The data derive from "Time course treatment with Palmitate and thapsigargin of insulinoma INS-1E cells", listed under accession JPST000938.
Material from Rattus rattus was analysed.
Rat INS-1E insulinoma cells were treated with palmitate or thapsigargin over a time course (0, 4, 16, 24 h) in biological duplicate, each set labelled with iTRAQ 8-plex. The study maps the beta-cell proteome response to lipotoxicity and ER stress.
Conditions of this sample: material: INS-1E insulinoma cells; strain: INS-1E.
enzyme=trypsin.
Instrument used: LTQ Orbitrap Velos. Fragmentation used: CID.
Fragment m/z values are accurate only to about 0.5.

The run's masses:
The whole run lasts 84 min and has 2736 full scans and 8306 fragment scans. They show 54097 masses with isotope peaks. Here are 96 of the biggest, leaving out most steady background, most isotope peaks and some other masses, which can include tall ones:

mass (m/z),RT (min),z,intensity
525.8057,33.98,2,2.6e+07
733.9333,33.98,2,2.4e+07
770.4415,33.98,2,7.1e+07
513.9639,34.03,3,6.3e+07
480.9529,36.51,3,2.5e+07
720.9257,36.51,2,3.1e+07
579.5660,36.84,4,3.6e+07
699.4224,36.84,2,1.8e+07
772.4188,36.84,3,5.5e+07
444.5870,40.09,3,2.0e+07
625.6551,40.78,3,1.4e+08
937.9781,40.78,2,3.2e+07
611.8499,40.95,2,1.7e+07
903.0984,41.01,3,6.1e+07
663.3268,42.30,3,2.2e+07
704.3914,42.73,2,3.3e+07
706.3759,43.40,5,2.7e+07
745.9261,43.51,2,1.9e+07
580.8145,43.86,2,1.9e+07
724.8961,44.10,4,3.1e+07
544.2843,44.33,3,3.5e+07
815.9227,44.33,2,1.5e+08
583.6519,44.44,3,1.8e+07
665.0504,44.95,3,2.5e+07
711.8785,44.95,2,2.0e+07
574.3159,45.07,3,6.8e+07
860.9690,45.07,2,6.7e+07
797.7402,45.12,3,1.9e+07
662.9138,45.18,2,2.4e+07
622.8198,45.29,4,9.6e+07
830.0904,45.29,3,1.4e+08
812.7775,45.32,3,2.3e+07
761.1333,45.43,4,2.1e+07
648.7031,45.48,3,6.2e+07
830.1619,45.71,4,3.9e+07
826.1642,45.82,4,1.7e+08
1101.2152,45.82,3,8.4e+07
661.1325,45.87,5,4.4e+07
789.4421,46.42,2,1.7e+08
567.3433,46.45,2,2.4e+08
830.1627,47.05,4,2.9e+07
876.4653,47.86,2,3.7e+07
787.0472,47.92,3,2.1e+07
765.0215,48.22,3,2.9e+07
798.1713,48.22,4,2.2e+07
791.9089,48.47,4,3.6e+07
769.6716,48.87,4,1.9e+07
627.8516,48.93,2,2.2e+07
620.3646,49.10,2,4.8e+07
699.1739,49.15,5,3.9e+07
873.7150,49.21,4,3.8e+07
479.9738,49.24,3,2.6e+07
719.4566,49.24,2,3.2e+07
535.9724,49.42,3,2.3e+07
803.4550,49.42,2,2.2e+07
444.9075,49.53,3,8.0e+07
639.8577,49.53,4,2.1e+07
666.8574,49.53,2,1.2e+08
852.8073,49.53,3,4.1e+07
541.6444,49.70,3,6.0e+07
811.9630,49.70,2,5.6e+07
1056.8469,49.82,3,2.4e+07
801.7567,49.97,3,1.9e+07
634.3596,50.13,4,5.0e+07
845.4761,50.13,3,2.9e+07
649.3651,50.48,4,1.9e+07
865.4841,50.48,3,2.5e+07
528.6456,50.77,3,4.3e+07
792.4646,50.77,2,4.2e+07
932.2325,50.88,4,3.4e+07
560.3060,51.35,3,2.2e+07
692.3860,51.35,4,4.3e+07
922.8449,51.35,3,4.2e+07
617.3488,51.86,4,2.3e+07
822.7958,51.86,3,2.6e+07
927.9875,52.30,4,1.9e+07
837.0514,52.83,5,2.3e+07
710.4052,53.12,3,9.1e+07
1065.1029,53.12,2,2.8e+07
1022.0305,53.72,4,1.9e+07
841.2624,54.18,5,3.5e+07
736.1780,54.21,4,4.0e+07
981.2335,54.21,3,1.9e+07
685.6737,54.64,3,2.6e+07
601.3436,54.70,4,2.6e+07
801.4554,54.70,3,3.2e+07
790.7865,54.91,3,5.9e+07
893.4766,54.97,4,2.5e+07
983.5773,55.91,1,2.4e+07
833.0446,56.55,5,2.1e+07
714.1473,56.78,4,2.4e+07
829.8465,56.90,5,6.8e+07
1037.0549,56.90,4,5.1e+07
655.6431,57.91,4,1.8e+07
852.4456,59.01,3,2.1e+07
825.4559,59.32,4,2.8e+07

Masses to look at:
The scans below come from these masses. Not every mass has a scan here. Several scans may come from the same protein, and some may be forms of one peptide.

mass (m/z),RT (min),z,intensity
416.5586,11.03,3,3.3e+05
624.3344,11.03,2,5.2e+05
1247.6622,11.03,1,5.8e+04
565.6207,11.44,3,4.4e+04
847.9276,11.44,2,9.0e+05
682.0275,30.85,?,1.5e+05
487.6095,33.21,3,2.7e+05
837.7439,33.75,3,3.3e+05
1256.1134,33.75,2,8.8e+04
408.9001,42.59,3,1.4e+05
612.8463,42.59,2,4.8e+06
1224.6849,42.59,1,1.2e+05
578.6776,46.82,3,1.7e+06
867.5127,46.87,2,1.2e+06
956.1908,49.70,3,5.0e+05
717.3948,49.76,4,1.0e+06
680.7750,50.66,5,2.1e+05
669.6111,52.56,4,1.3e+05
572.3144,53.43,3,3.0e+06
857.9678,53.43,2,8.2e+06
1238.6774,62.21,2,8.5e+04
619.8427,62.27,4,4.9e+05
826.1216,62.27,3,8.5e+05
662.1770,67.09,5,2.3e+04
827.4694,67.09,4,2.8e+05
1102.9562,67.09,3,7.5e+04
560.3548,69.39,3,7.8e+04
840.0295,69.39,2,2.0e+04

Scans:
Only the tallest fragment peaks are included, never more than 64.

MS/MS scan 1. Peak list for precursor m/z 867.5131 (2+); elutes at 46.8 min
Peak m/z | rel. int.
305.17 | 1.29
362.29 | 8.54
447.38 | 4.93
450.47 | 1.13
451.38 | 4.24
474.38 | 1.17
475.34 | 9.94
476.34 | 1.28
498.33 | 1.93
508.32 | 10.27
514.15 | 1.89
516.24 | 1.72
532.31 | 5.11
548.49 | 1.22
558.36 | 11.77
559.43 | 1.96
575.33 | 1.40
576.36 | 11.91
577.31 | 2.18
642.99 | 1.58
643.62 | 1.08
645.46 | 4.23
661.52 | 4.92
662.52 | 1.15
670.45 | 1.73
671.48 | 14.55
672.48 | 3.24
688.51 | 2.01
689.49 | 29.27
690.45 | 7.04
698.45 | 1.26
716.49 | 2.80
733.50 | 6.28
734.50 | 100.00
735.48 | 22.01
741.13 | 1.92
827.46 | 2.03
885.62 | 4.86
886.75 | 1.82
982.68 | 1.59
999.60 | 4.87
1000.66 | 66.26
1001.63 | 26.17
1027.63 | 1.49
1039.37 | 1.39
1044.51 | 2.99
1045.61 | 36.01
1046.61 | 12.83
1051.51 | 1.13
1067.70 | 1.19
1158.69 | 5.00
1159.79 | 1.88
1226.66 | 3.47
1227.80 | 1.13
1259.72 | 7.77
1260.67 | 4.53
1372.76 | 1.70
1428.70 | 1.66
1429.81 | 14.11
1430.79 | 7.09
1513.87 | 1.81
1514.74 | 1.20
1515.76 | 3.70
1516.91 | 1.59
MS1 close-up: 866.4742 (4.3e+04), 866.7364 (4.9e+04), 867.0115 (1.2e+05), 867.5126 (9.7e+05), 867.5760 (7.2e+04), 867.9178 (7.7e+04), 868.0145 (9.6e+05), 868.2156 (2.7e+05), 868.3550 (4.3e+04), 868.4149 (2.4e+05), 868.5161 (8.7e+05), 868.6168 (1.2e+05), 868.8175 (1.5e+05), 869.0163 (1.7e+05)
Best candidate: (itraq8)-GITLPVDPEGK(itraq8), confident
From: Heterogeneous nuclear ribonucleoprotein F (Hnrnpf, Q794E4, Rattus norvegicus)
Ions assigned:
  451.38 y1+ +K(itraq8)
  508.32 y2+ +G
  734.50 y4+ +PE
  1045.61 y7+ +PVD
  1158.69 y8+ +L
  1259.72 y9+ +T
  362.29 b1+ +(itraq8)-G
  475.34 b2+ +I
  576.36 b3+ +T
  689.49 b4+ +L
  885.62 b6+ +PV
  1000.66 b7+ +D
  1226.66 b9+ +PE
  716.49 y4-H2O+
  558.36 b3-H2O+
  671.48 b4-H2O+
  447.38 a2+
  661.52 a4+
  476.34 b2+ M+1
  559.43 b3-H2O+ M+1
  577.31 b3+ M+1
  690.45 b4+ M+1
  735.48 y4+ M+1
  886.75 b6+ M+1
  1001.63 b7+ M+1
  1046.61 y7+ M+1
  1159.79 y8+ M+1
  1227.80 b9+ M+1
  1260.67 y9+ M+1

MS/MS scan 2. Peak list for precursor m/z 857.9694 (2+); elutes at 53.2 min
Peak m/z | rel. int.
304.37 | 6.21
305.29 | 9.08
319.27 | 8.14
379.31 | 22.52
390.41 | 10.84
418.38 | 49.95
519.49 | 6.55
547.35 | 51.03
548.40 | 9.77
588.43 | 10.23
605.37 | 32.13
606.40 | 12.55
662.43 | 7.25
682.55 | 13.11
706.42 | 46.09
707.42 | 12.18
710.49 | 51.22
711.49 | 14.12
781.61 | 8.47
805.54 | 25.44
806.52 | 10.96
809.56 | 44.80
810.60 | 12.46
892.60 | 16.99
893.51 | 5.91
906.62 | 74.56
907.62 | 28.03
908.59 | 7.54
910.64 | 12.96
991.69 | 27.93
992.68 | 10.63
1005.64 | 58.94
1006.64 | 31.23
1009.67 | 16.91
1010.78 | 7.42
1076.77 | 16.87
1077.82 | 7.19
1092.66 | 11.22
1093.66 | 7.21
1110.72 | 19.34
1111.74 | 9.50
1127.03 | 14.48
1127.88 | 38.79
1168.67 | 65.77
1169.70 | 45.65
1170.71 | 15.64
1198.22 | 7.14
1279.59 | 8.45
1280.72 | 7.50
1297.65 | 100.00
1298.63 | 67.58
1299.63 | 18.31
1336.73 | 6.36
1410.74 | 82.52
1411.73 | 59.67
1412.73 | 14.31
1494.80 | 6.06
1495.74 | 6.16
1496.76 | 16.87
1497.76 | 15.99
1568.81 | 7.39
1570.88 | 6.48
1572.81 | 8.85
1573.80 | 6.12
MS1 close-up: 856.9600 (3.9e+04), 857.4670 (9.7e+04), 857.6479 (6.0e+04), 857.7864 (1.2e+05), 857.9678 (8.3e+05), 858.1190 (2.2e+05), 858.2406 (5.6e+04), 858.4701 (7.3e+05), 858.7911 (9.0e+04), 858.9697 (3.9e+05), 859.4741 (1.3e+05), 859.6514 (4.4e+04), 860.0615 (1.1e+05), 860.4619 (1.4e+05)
Best candidate: (itraq8)-IEYVTVTPEGFR, confident
From: SPT6 homolog, histone chaperone and transcription elongation factor (Supt6h, F1LR36, Rattus norvegicus)
Ions assigned:
  379.31 y3+ +GFR
  605.37 y5+ +PE
  706.42 y6+ +T
  805.54 y7+ +V
  906.62 y8+ +T
  1005.64 y9+ +V
  1168.67 y10+ +Y
  1297.65 y11+ +E
  418.38 b1+ +(itraq8)-I
  547.35 b2+ +E
  710.49 b3+ +Y
  809.56 b4+ +V
  910.64 b5+ +T
  1009.67 b6+ +V
  1110.72 b7+ +T
  1336.73 b9+ +PE
  304.37 y2-H2O+
  305.29 y2-NH3+
  588.43 y5-NH3+
  892.60 b5-H2O+
  991.69 b6-H2O+
  1092.66 b7-H2O+
  390.41 a1+
  519.49 a2+
  682.55 a3+
  781.61 a4+
  548.40 b2+ M+1
  606.40 y5+ M+1
  707.42 y6+ M+1
  711.49 b3+ M+1
  806.52 y7+ M+1
  810.60 b4+ M+1
  893.51 b5-H2O+ M+1
  907.62 y8+ M+1
  992.68 b6-H2O+ M+1
  1006.64 y9+ M+1
  1010.78 b6+ M+1
  1093.66 b7-H2O+ M+1
  1111.74 b7+ M+1
  1169.70 y10+ M+1
  1298.63 y11+ M+1

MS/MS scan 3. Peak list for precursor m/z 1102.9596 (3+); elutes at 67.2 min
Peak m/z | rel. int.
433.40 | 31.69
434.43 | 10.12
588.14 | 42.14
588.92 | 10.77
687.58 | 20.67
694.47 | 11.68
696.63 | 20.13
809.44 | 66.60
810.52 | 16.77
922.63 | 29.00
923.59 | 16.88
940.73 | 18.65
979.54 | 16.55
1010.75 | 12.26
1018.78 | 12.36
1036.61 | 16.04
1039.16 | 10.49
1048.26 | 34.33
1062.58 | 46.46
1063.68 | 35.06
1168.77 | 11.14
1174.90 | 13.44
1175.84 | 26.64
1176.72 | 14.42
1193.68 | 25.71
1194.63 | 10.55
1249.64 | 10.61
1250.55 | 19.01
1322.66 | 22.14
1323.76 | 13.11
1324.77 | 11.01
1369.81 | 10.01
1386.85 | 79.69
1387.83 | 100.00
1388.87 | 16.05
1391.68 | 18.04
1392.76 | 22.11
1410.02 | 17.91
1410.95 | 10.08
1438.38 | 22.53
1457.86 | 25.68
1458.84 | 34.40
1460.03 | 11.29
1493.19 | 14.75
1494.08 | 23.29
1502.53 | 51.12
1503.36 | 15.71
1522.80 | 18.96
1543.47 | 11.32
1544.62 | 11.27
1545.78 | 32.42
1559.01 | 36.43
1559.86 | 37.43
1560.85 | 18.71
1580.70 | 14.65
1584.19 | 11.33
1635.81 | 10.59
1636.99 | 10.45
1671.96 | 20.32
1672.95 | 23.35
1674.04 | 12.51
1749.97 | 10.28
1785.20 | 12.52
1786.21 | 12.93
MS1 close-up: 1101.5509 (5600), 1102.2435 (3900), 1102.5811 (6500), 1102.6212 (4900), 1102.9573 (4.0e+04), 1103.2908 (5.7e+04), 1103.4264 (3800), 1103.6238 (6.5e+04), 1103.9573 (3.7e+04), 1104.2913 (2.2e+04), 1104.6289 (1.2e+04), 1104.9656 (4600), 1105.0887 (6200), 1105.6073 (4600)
Best candidate: (itraq8)-QTC(cam)DLGTLESLLLTAPDRPK(itraq8)PLLF, confident
From: UDP-glucose:glycoprotein glucosyltransferase 1 (Uggt1, Q9JLA3, Rattus norvegicus)
Ions assigned:
  1018.78 y6+
  1174.90 y7+ +R
  588.14 y7++
  1386.85 y9+ +PD
  1457.86 y10+ +A
  1559.01 y11+ +T
  1671.96 y12+ +L
  1785.20 y13+ +L
  1249.64 y20++
  433.40 b1+ +(itraq8)-Q
  694.47 b3+ +TC(cam)
  809.44 b4+ +D
  922.63 b5+ +L
  979.54 b6+ +G
  1322.66 b9+ +TLE
  1522.80 b11+ +SL
  1635.81 b12+ +L
  1410.02 b20++
  1048.26 b23+++ +PLL
  1369.81 y9-NH3+
  1062.58 b7-H2O+
  1391.68 b10-H2O+
  1392.76 b10-NH3+
  1193.68 b8+ or b19++
  434.43 b1+ M+1
  810.52 b4+ M+1
  923.59 b5+ M+1
  1063.68 b7-H2O+ M+1
  1323.76 b9+ M+1
  1559.86 y11+ M+1
  1636.99 b12+ M+1
  1672.95 y12+ M+1
  1786.21 y13+ M+1

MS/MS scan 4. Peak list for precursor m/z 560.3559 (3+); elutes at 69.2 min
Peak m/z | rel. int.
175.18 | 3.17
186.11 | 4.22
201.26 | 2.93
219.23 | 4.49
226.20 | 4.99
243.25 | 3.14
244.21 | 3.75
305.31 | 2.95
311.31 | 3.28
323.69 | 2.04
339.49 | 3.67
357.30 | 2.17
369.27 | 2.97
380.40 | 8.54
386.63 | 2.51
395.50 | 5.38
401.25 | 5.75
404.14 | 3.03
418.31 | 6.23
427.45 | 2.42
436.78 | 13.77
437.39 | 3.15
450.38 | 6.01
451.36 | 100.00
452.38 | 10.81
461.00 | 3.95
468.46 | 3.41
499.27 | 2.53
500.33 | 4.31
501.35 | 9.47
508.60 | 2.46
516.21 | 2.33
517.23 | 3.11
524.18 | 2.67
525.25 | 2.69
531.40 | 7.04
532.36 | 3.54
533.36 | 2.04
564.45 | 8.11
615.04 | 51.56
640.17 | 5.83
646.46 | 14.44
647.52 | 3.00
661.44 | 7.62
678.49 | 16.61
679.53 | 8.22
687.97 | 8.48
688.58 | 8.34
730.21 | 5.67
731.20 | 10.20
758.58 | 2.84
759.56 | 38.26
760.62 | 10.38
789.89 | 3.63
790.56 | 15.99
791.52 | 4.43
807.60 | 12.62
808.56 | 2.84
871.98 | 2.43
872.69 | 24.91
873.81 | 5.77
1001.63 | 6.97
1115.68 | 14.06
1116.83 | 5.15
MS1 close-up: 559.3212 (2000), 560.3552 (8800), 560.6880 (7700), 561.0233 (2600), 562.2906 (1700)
Best candidate: (itraq8)-LLDLIENLK(itraq8), confident
From: Kinesin family member 20B (Kif20b, A0A8I6AFD4, Rattus norvegicus)
Ions assigned:
  451.36 y1+ +K(itraq8)
  226.20 y1++
  564.45 y2+ +L
  678.49 y3+ +N
  807.60 y4+ +E
  461.00 y5++ +I
  418.31 b1+ +(itraq8)-L
  531.40 b2+ +L
  646.46 b3+ +D
  759.56 b4+ +L
  380.40 b4++
  872.69 b5+ +I
  436.78 b5++
  1001.63 b6+ +E
  501.35 b6++
  1115.68 b7+ +N
  615.04 b8++ +L
  661.44 y3-NH3+
  790.56 y4-NH3+
  452.38 y1+ M+1
  647.52 b3+ M+1
  679.53 y3+ M+1
  760.62 b4+ M+1
  791.52 y4-NH3+ M+1
  808.56 y4+ M+1
  873.81 b5+ M+1
  1116.83 b7+ M+1

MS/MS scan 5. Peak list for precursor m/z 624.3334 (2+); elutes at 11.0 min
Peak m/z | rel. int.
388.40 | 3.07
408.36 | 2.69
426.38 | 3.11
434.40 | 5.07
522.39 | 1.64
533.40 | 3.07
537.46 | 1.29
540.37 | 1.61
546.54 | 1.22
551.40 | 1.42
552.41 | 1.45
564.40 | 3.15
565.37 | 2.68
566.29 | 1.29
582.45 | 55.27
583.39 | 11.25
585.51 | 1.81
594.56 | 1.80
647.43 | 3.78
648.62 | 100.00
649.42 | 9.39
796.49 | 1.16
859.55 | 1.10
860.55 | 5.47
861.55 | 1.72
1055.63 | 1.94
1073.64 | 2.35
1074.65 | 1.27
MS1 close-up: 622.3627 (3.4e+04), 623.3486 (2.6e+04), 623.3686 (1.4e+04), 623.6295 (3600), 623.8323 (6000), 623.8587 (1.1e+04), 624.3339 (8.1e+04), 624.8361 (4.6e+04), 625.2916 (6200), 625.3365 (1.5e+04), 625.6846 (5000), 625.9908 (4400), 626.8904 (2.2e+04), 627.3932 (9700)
Best candidate: (itraq8)-EVDPDGRR, fairly confident
From: Dynamin-1-like protein (Dnm1l, O35303, Rattus norvegicus)
Ions assigned:
  388.40 y3+ +GRR
  434.40 b1+ +(itraq8)-E
  533.40 b2+ +V
  648.62 b3+ +D
  860.55 b5+ +PD
  1073.64 b7+ +GR
  582.45 y5-H2O+
  1055.63 b7-H2O+
  649.42 b3+ M+1
  861.55 b5+ M+1
  1074.65 b7+ M+1

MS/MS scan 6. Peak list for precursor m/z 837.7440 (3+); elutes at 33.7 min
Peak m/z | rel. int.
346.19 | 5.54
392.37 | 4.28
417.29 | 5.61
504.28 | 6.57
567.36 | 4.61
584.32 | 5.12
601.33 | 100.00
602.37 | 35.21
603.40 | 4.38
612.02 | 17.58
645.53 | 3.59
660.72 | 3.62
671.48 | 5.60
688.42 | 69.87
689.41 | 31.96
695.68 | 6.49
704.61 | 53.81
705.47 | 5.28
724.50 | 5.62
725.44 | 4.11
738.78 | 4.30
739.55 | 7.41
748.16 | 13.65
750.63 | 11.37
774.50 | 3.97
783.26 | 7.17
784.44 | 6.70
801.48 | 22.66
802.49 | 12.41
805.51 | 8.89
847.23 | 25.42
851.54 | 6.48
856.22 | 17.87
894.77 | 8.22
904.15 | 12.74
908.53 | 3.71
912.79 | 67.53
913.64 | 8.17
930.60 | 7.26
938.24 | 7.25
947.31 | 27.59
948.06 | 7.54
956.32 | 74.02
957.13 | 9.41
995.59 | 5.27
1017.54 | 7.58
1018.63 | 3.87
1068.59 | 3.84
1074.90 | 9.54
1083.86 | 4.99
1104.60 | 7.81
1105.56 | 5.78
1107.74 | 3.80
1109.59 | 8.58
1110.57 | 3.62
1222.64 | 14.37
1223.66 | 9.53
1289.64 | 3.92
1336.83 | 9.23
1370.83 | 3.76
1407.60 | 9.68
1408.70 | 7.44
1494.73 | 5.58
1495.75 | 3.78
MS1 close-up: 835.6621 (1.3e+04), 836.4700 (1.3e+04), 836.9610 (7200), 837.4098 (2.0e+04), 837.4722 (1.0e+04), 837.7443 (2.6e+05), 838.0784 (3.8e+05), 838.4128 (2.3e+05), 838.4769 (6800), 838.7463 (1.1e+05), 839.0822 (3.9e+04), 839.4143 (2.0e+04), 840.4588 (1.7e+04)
Best candidate: (itraq8)-SAGTETGSNINASSELSPSAGNR, confident
From: Sister chromatid cohesion protein PDS5 homolog A (Pds5a, A4L9P7, Rattus norvegicus)
Ions assigned:
  346.19 y3+ +GNR
  417.29 y4+ +A
  504.28 y5+ +S
  601.33 y6+ +P
  688.42 y7+ +S
  801.48 y8+ +L
  930.60 y9+ +E
  1017.54 y10+ +S
  1104.60 y11+ +S
  1289.64 y13+ +NA
  645.53 y13++
  392.37 b1+ +(itraq8)-S
  851.54 b6+
  908.53 b7+ +G
  995.59 b8+ +S
  1109.59 b9+ +N
  1222.64 b10+ +I
  612.02 b10++
  1336.83 b11+ +N
  704.61 b12++ +A
  1494.73 b13+ +S
  748.16 b13++
  856.22 b15++ +SE
  912.79 b16++ +L
  956.32 b17++ +S
  584.32 y6-NH3+
  847.23 b15-H2O++
  750.63 y15-NH3++ or b5+
  602.37 y6+ M+1
  689.41 y7+ M+1
  1018.63 y10+ M+1
  1105.56 y11+ M+1
  1110.57 b9+ M+1
  1223.66 b10+ M+1
  1495.75 b13+ M+1

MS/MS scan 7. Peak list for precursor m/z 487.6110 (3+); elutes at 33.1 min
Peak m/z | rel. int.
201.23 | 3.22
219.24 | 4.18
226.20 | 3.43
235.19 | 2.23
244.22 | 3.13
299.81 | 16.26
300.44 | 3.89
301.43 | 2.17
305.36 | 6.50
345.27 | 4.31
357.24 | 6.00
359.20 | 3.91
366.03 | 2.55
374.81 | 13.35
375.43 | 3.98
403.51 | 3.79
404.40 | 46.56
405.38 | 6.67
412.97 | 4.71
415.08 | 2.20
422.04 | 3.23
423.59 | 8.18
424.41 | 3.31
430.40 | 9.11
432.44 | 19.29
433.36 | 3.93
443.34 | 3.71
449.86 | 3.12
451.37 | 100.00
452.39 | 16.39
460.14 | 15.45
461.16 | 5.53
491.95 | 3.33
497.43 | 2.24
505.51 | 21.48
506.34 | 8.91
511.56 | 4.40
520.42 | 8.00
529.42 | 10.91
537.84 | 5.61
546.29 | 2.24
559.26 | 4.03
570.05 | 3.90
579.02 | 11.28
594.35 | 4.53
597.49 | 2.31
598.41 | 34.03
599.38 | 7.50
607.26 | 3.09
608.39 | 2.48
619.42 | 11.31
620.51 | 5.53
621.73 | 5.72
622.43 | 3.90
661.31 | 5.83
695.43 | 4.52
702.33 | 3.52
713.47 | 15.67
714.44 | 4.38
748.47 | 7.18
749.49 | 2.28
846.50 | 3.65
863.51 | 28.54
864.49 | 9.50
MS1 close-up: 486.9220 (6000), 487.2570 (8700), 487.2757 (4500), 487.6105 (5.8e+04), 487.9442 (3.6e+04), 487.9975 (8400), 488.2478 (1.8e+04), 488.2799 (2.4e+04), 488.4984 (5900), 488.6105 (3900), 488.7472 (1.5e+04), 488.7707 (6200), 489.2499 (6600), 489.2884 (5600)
Best candidate: (itraq8)-VTNEDFK(itraq8), confident
From: 26S proteasome regulatory subunit 4 (Psmc1, P62193, Rattus norvegicus)
Ions assigned:
  451.37 y1+ +K(itraq8)
  598.41 y2+ +F
  299.81 y2++
  713.47 y3+ +D
  529.42 y6++ +TNE
  404.40 b1+ +(itraq8)-V
  619.42 b3+ +TN
  748.47 b4+ +E
  374.81 b4++
  863.51 b5+ +D
  432.44 b5++
  695.43 y3-H2O+
  520.42 y6-H2O++
  505.51 b2+ or b6++
  405.38 b1+ M+1
  452.39 y1+ M+1
  599.38 y2+ M+1
  620.51 b3+ M+1
  714.44 y3+ M+1
  749.49 b4+ M+1
  864.49 b5+ M+1

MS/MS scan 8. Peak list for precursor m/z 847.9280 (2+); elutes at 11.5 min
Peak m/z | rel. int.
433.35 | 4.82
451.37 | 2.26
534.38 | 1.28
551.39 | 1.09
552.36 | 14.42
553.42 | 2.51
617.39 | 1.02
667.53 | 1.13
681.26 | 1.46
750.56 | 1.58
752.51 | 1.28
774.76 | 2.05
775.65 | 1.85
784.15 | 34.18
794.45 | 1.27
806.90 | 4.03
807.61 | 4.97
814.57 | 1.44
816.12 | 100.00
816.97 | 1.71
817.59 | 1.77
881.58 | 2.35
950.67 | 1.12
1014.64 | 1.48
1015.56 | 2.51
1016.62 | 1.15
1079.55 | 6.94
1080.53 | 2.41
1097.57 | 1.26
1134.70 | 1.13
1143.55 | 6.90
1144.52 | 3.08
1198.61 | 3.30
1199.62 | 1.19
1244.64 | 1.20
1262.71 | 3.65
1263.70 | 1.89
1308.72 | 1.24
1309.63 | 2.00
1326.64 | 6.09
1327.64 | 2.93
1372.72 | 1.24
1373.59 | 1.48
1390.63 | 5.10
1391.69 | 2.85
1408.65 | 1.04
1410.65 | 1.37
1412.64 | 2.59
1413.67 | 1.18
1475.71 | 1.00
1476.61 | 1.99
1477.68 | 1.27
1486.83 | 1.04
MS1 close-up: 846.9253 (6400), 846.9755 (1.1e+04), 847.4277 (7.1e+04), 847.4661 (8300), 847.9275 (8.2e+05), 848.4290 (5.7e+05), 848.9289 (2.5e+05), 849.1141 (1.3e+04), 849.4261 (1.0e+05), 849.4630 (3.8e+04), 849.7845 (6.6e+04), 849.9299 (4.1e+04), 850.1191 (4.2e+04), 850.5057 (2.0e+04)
Best candidate: (itraq8)-QTM(ox)AEM(ox)DTK(itraq8), fairly confident
From: Dystonin (Dst, A0A8I5ZQD4, Rattus norvegicus)
Ions assigned:
  451.37 y1+ +K(itraq8)
  552.36 y2+ +T
  1262.71 y8+
  881.58 b5+
  553.42 y2+ M+1
  1263.70 y8+ M+1

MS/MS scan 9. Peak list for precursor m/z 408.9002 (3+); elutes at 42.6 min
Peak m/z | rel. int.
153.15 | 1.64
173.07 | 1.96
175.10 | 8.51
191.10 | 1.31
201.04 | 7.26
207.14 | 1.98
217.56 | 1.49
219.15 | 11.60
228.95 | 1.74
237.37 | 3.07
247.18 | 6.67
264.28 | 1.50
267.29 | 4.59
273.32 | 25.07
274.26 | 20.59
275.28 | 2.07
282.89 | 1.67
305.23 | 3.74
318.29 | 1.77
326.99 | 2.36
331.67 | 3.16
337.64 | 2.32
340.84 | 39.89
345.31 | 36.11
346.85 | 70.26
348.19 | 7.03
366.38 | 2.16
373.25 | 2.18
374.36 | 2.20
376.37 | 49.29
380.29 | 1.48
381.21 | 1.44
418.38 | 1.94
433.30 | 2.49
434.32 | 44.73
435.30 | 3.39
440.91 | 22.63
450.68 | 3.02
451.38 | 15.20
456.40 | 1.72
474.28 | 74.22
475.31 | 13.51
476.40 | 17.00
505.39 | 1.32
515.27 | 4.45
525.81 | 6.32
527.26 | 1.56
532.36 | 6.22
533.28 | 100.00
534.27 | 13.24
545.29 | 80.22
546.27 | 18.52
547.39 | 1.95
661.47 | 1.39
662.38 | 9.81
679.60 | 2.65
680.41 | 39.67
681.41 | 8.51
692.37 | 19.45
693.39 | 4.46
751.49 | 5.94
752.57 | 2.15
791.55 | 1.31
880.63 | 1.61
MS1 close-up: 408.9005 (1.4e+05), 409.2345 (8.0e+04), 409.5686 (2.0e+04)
Best candidate: (itraq8)-EVFAEAVR, confident
From: Rho-related GTP-binding protein RhoG (Rhog, Q32PX6, Rattus norvegicus)
Ions assigned:
  175.10 y1+ +R
  345.31 y3+ +AV
  474.28 y4+ +E
  545.29 y5+ +A
  273.32 y5++
  692.37 y6+ +F
  346.85 y6++
  434.32 b1+ +(itraq8)-E
  533.28 b2+ +V
  680.41 b3+ +F
  340.84 b3++
  751.49 b4+ +A
  376.37 b4++
  440.91 b5++ +E
  476.40 b6++ +A
  525.81 b7++ +V
  515.27 b2-H2O+
  662.38 b3-H2O+
  435.30 b1+ M+1
  475.31 y4+ M+1
  534.27 b2+ M+1
  546.27 y5+ M+1
  681.41 b3+ M+1
  693.39 y6+ M+1
  752.57 b4+ M+1

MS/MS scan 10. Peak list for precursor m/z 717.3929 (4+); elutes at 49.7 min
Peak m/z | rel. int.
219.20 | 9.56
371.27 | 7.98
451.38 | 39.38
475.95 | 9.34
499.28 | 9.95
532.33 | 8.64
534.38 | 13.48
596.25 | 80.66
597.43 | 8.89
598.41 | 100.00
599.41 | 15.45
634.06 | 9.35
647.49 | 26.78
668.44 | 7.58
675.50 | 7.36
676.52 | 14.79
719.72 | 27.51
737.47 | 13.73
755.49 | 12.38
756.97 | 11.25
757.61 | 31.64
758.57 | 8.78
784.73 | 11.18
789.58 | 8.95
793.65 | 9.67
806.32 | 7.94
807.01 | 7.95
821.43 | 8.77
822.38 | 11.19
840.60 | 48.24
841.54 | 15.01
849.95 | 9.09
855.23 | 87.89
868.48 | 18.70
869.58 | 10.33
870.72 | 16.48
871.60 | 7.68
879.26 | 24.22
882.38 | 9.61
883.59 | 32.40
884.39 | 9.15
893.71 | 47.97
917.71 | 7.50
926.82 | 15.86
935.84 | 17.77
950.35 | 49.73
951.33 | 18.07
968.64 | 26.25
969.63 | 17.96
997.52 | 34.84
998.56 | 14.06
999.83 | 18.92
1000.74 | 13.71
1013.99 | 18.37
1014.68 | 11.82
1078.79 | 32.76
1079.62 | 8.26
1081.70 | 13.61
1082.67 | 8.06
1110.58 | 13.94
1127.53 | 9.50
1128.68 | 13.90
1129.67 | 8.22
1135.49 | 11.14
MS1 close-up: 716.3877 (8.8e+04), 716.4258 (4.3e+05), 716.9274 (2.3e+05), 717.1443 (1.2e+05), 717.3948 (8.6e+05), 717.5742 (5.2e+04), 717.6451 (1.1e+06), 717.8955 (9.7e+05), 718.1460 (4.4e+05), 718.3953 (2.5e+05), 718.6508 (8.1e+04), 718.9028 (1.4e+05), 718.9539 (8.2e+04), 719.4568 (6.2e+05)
Best candidate: (itraq8)-SM(ox)ESIEIDQK(itraq8)LQEIM(ox)K(itraq8), confident
From: Dual specificity mitogen-activated protein kinase kinase 7 (Map2k7, Q4KSH7, Rattus norvegicus)
Ions assigned:
  451.38 y1+ +K(itraq8)
  598.41 y2+ +M(ox)
  840.60 y4+ +EI
  968.64 y5+ +Q
  1081.70 y6+ +L
  757.61 y7++ +K(itraq8)
  821.43 y8++ +Q
  879.26 y9++ +D
  935.84 y10++ +I
  755.49 b4+
  868.48 b5+ +I
  997.52 b6+ +E
  1110.58 b7+ +I
  893.71 b10++ +DQK(itraq8)
  950.35 b11++ +L
  1013.99 b12++ +Q
  1078.79 b13++ +E
  1135.49 b14++ +I
  737.47 b4-H2O+
  599.41 y2+ M+1
  841.54 y4+ M+1
  869.58 b5+ M+1
  969.63 y5+ M+1
  998.56 b6+ M+1

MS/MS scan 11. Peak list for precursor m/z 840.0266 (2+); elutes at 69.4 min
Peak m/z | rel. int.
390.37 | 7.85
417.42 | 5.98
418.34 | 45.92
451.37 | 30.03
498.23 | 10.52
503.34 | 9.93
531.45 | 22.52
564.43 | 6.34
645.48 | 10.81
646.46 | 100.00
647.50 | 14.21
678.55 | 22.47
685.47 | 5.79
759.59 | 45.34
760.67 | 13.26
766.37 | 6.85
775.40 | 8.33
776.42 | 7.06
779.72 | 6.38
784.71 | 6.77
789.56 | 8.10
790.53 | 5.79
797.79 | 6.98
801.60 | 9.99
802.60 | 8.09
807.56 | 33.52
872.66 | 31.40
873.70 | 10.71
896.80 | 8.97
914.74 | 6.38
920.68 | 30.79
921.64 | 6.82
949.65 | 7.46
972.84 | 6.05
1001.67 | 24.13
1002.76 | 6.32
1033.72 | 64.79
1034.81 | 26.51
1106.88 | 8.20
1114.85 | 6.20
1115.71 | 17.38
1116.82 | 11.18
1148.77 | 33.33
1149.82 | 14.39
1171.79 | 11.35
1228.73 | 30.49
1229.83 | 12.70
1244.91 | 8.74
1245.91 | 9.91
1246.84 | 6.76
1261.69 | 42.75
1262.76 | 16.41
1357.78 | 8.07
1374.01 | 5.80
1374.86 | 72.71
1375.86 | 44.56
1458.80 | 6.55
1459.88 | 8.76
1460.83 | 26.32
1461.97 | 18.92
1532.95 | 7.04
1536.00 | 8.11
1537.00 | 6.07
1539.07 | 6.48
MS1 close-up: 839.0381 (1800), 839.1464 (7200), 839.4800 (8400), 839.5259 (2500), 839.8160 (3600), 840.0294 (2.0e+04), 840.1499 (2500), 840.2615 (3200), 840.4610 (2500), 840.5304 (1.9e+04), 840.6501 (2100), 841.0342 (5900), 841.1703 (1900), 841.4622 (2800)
The same neutral mass as scan 4, in a different charge state and at about the same time. Shared peaks include that scan's b4+, b5+, b6+, b7+, y1+, y2+, y3+ and y4+.
Best candidate: (itraq8)-LLDLIENLK(itraq8), confident
From: Kinesin family member 20B (Kif20b, A0A8I6AFD4, Rattus norvegicus)
Ions assigned:
  451.37 y1+ +K(itraq8)
  564.43 y2+ +L
  678.55 y3+ +N
  807.56 y4+ +E
  920.68 y5+ +I
  1033.72 y6+ +L
  1148.77 y7+ +D
  1261.69 y8+ +L
  418.34 b1+ +(itraq8)-L
  531.45 b2+ +L
  646.46 b3+ +D
  759.59 b4+ +L
  872.66 b5+ +I
  1001.67 b6+ +E
  1115.71 b7+ +N
  1228.73 b8+ +L
  789.56 y4-H2O+
  390.37 a1+
  503.34 a2+
  647.50 b3+ M+1
  760.67 b4+ M+1
  873.70 b5+ M+1
  921.64 y5+ M+1
  1002.76 b6+ M+1
  1034.81 y6+ M+1
  1116.82 b7+ M+1
  1149.82 y7+ M+1
  1229.83 b8+ M+1
  1262.76 y8+ M+1

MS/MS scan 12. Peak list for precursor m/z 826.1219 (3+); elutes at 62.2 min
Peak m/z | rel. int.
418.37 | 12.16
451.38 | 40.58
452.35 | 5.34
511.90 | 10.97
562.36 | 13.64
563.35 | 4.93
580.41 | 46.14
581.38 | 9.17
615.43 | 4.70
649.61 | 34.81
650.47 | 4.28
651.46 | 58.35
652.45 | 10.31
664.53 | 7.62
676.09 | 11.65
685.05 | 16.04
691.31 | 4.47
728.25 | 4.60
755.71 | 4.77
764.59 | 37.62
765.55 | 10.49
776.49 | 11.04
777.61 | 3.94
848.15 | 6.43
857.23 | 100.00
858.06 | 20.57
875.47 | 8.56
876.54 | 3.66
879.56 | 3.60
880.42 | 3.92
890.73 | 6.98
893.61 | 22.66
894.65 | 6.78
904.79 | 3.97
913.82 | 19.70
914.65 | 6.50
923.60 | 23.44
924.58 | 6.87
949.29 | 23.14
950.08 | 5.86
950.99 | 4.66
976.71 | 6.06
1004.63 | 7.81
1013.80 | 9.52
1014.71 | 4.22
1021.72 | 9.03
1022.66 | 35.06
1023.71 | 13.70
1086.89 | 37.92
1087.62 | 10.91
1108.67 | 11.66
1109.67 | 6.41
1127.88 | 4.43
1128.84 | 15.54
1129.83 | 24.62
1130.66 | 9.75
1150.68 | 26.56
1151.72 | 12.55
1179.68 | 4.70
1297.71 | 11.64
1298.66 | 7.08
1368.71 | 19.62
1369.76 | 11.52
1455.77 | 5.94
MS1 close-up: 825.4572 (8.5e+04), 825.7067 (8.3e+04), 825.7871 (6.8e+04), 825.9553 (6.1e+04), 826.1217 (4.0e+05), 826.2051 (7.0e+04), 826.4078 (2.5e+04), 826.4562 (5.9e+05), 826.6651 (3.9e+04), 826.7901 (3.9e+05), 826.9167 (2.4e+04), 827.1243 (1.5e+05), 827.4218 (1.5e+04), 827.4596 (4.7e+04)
Best candidate: (itraq8)-ITGEAFVQFASQELAEK(itraq8), confident
From: Heterogeneous nuclear ribonucleoprotein F (Hnrnpf, Q794E4, Rattus norvegicus)
Ions assigned:
  451.38 y1+ +K(itraq8)
  580.41 y2+ +E
  651.46 y3+ +A
  764.59 y4+ +L
  893.61 y5+ +E
  1021.72 y6+ +Q
  1108.67 y7+ +S
  1179.68 y8+ +A
  418.37 b1+ +(itraq8)-I
  776.49 b5+
  923.60 b6+ +F
  1022.66 b7+ +V
  1150.68 b8+ +Q
  1297.71 b9+ +F
  649.61 b9++
  1368.71 b10+ +A
  685.05 b10++
  1455.77 b11+ +S
  857.23 b13++ +QE
  913.82 b14++ +L
  949.29 b15++ +A
  1013.80 b16++ +E
  562.36 y2-H2O+
  676.09 b10-H2O++
  848.15 b13-H2O++
  452.35 y1+ M+1
  581.38 y2+ M+1
  652.45 y3+ M+1
  765.55 y4+ M+1
  894.65 y5+ M+1
  924.58 b6+ M+1
  1023.71 b7+ M+1
  1109.67 y7+ M+1
  1151.72 b8+ M+1
  1298.66 b9+ M+1
  1369.76 b10+ M+1

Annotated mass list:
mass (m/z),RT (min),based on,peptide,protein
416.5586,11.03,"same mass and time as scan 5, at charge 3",(itraq8)-EVDPDGRR,Dnm1l
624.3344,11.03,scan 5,(itraq8)-EVDPDGRR,Dnm1l
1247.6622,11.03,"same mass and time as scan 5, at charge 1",(itraq8)-EVDPDGRR,Dnm1l
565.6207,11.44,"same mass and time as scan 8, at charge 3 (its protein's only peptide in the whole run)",(itraq8)-QTM(ox)AEM(ox)DTK(itraq8),Dst (rests on one peptide)
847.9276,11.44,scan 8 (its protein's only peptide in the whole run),(itraq8)-QTM(ox)AEM(ox)DTK(itraq8),Dst (rests on one peptide)
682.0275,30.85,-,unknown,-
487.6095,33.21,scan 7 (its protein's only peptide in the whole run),(itraq8)-VTNEDFK(itraq8),Psmc1 (rests on one peptide)
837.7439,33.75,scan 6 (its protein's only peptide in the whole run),(itraq8)-SAGTETGSNINASSELSPSAGNR,Pds5a (rests on one peptide)
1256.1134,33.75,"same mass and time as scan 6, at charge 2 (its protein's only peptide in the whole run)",(itraq8)-SAGTETGSNINASSELSPSAGNR,Pds5a (rests on one peptide)
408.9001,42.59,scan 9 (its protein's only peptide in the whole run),(itraq8)-EVFAEAVR,Rhog (rests on one peptide)
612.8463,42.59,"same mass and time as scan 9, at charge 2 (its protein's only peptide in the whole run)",(itraq8)-EVFAEAVR,Rhog (rests on one peptide)
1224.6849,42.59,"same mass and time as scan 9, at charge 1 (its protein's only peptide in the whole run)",(itraq8)-EVFAEAVR,Rhog (rests on one peptide)
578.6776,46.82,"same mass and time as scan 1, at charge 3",(itraq8)-GITLPVDPEGK(itraq8),Hnrnpf
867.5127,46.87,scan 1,(itraq8)-GITLPVDPEGK(itraq8),Hnrnpf
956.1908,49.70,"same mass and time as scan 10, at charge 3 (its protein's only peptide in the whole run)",(itraq8)-SM(ox)ESIEIDQK(itraq8)LQEIM(ox)K(itraq8),Map2k7 (rests on one peptide)
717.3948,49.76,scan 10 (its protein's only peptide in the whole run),(itraq8)-SM(ox)ESIEIDQK(itraq8)LQEIM(ox)K(itraq8),Map2k7 (rests on one peptide)
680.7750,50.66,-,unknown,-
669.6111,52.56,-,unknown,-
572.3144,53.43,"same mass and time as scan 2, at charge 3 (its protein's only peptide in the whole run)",(itraq8)-IEYVTVTPEGFR,Supt6h (rests on one peptide)
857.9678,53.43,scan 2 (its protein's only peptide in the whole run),(itraq8)-IEYVTVTPEGFR,Supt6h (rests on one peptide)
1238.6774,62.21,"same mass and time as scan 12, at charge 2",(itraq8)-ITGEAFVQFASQELAEK(itraq8),Hnrnpf
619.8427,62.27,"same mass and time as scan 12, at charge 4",(itraq8)-ITGEAFVQFASQELAEK(itraq8),Hnrnpf
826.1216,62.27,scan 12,(itraq8)-ITGEAFVQFASQELAEK(itraq8),Hnrnpf
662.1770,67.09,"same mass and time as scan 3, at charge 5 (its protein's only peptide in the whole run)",(itraq8)-QTC(cam)DLGTLESLLLTAPDRPK(itraq8)PLLF,Uggt1 (rests on one peptide)
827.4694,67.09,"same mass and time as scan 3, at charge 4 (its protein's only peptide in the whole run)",(itraq8)-QTC(cam)DLGTLESLLLTAPDRPK(itraq8)PLLF,Uggt1 (rests on one peptide)
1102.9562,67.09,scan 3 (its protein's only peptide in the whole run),(itraq8)-QTC(cam)DLGTLESLLLTAPDRPK(itraq8)PLLF,Uggt1 (rests on one peptide)
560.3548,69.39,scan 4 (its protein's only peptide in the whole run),(itraq8)-LLDLIENLK(itraq8),Kif20b (rests on one peptide)
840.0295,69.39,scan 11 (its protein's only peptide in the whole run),(itraq8)-LLDLIENLK(itraq8),Kif20b (rests on one peptide)

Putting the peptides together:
- Scans 1 and 12: 2 peptides of Heterogeneous nuclear ribonucleoprotein F (Hnrnpf, Q794E4, Rattus norvegicus). These scans cover residues 140-167 of its 415 residues.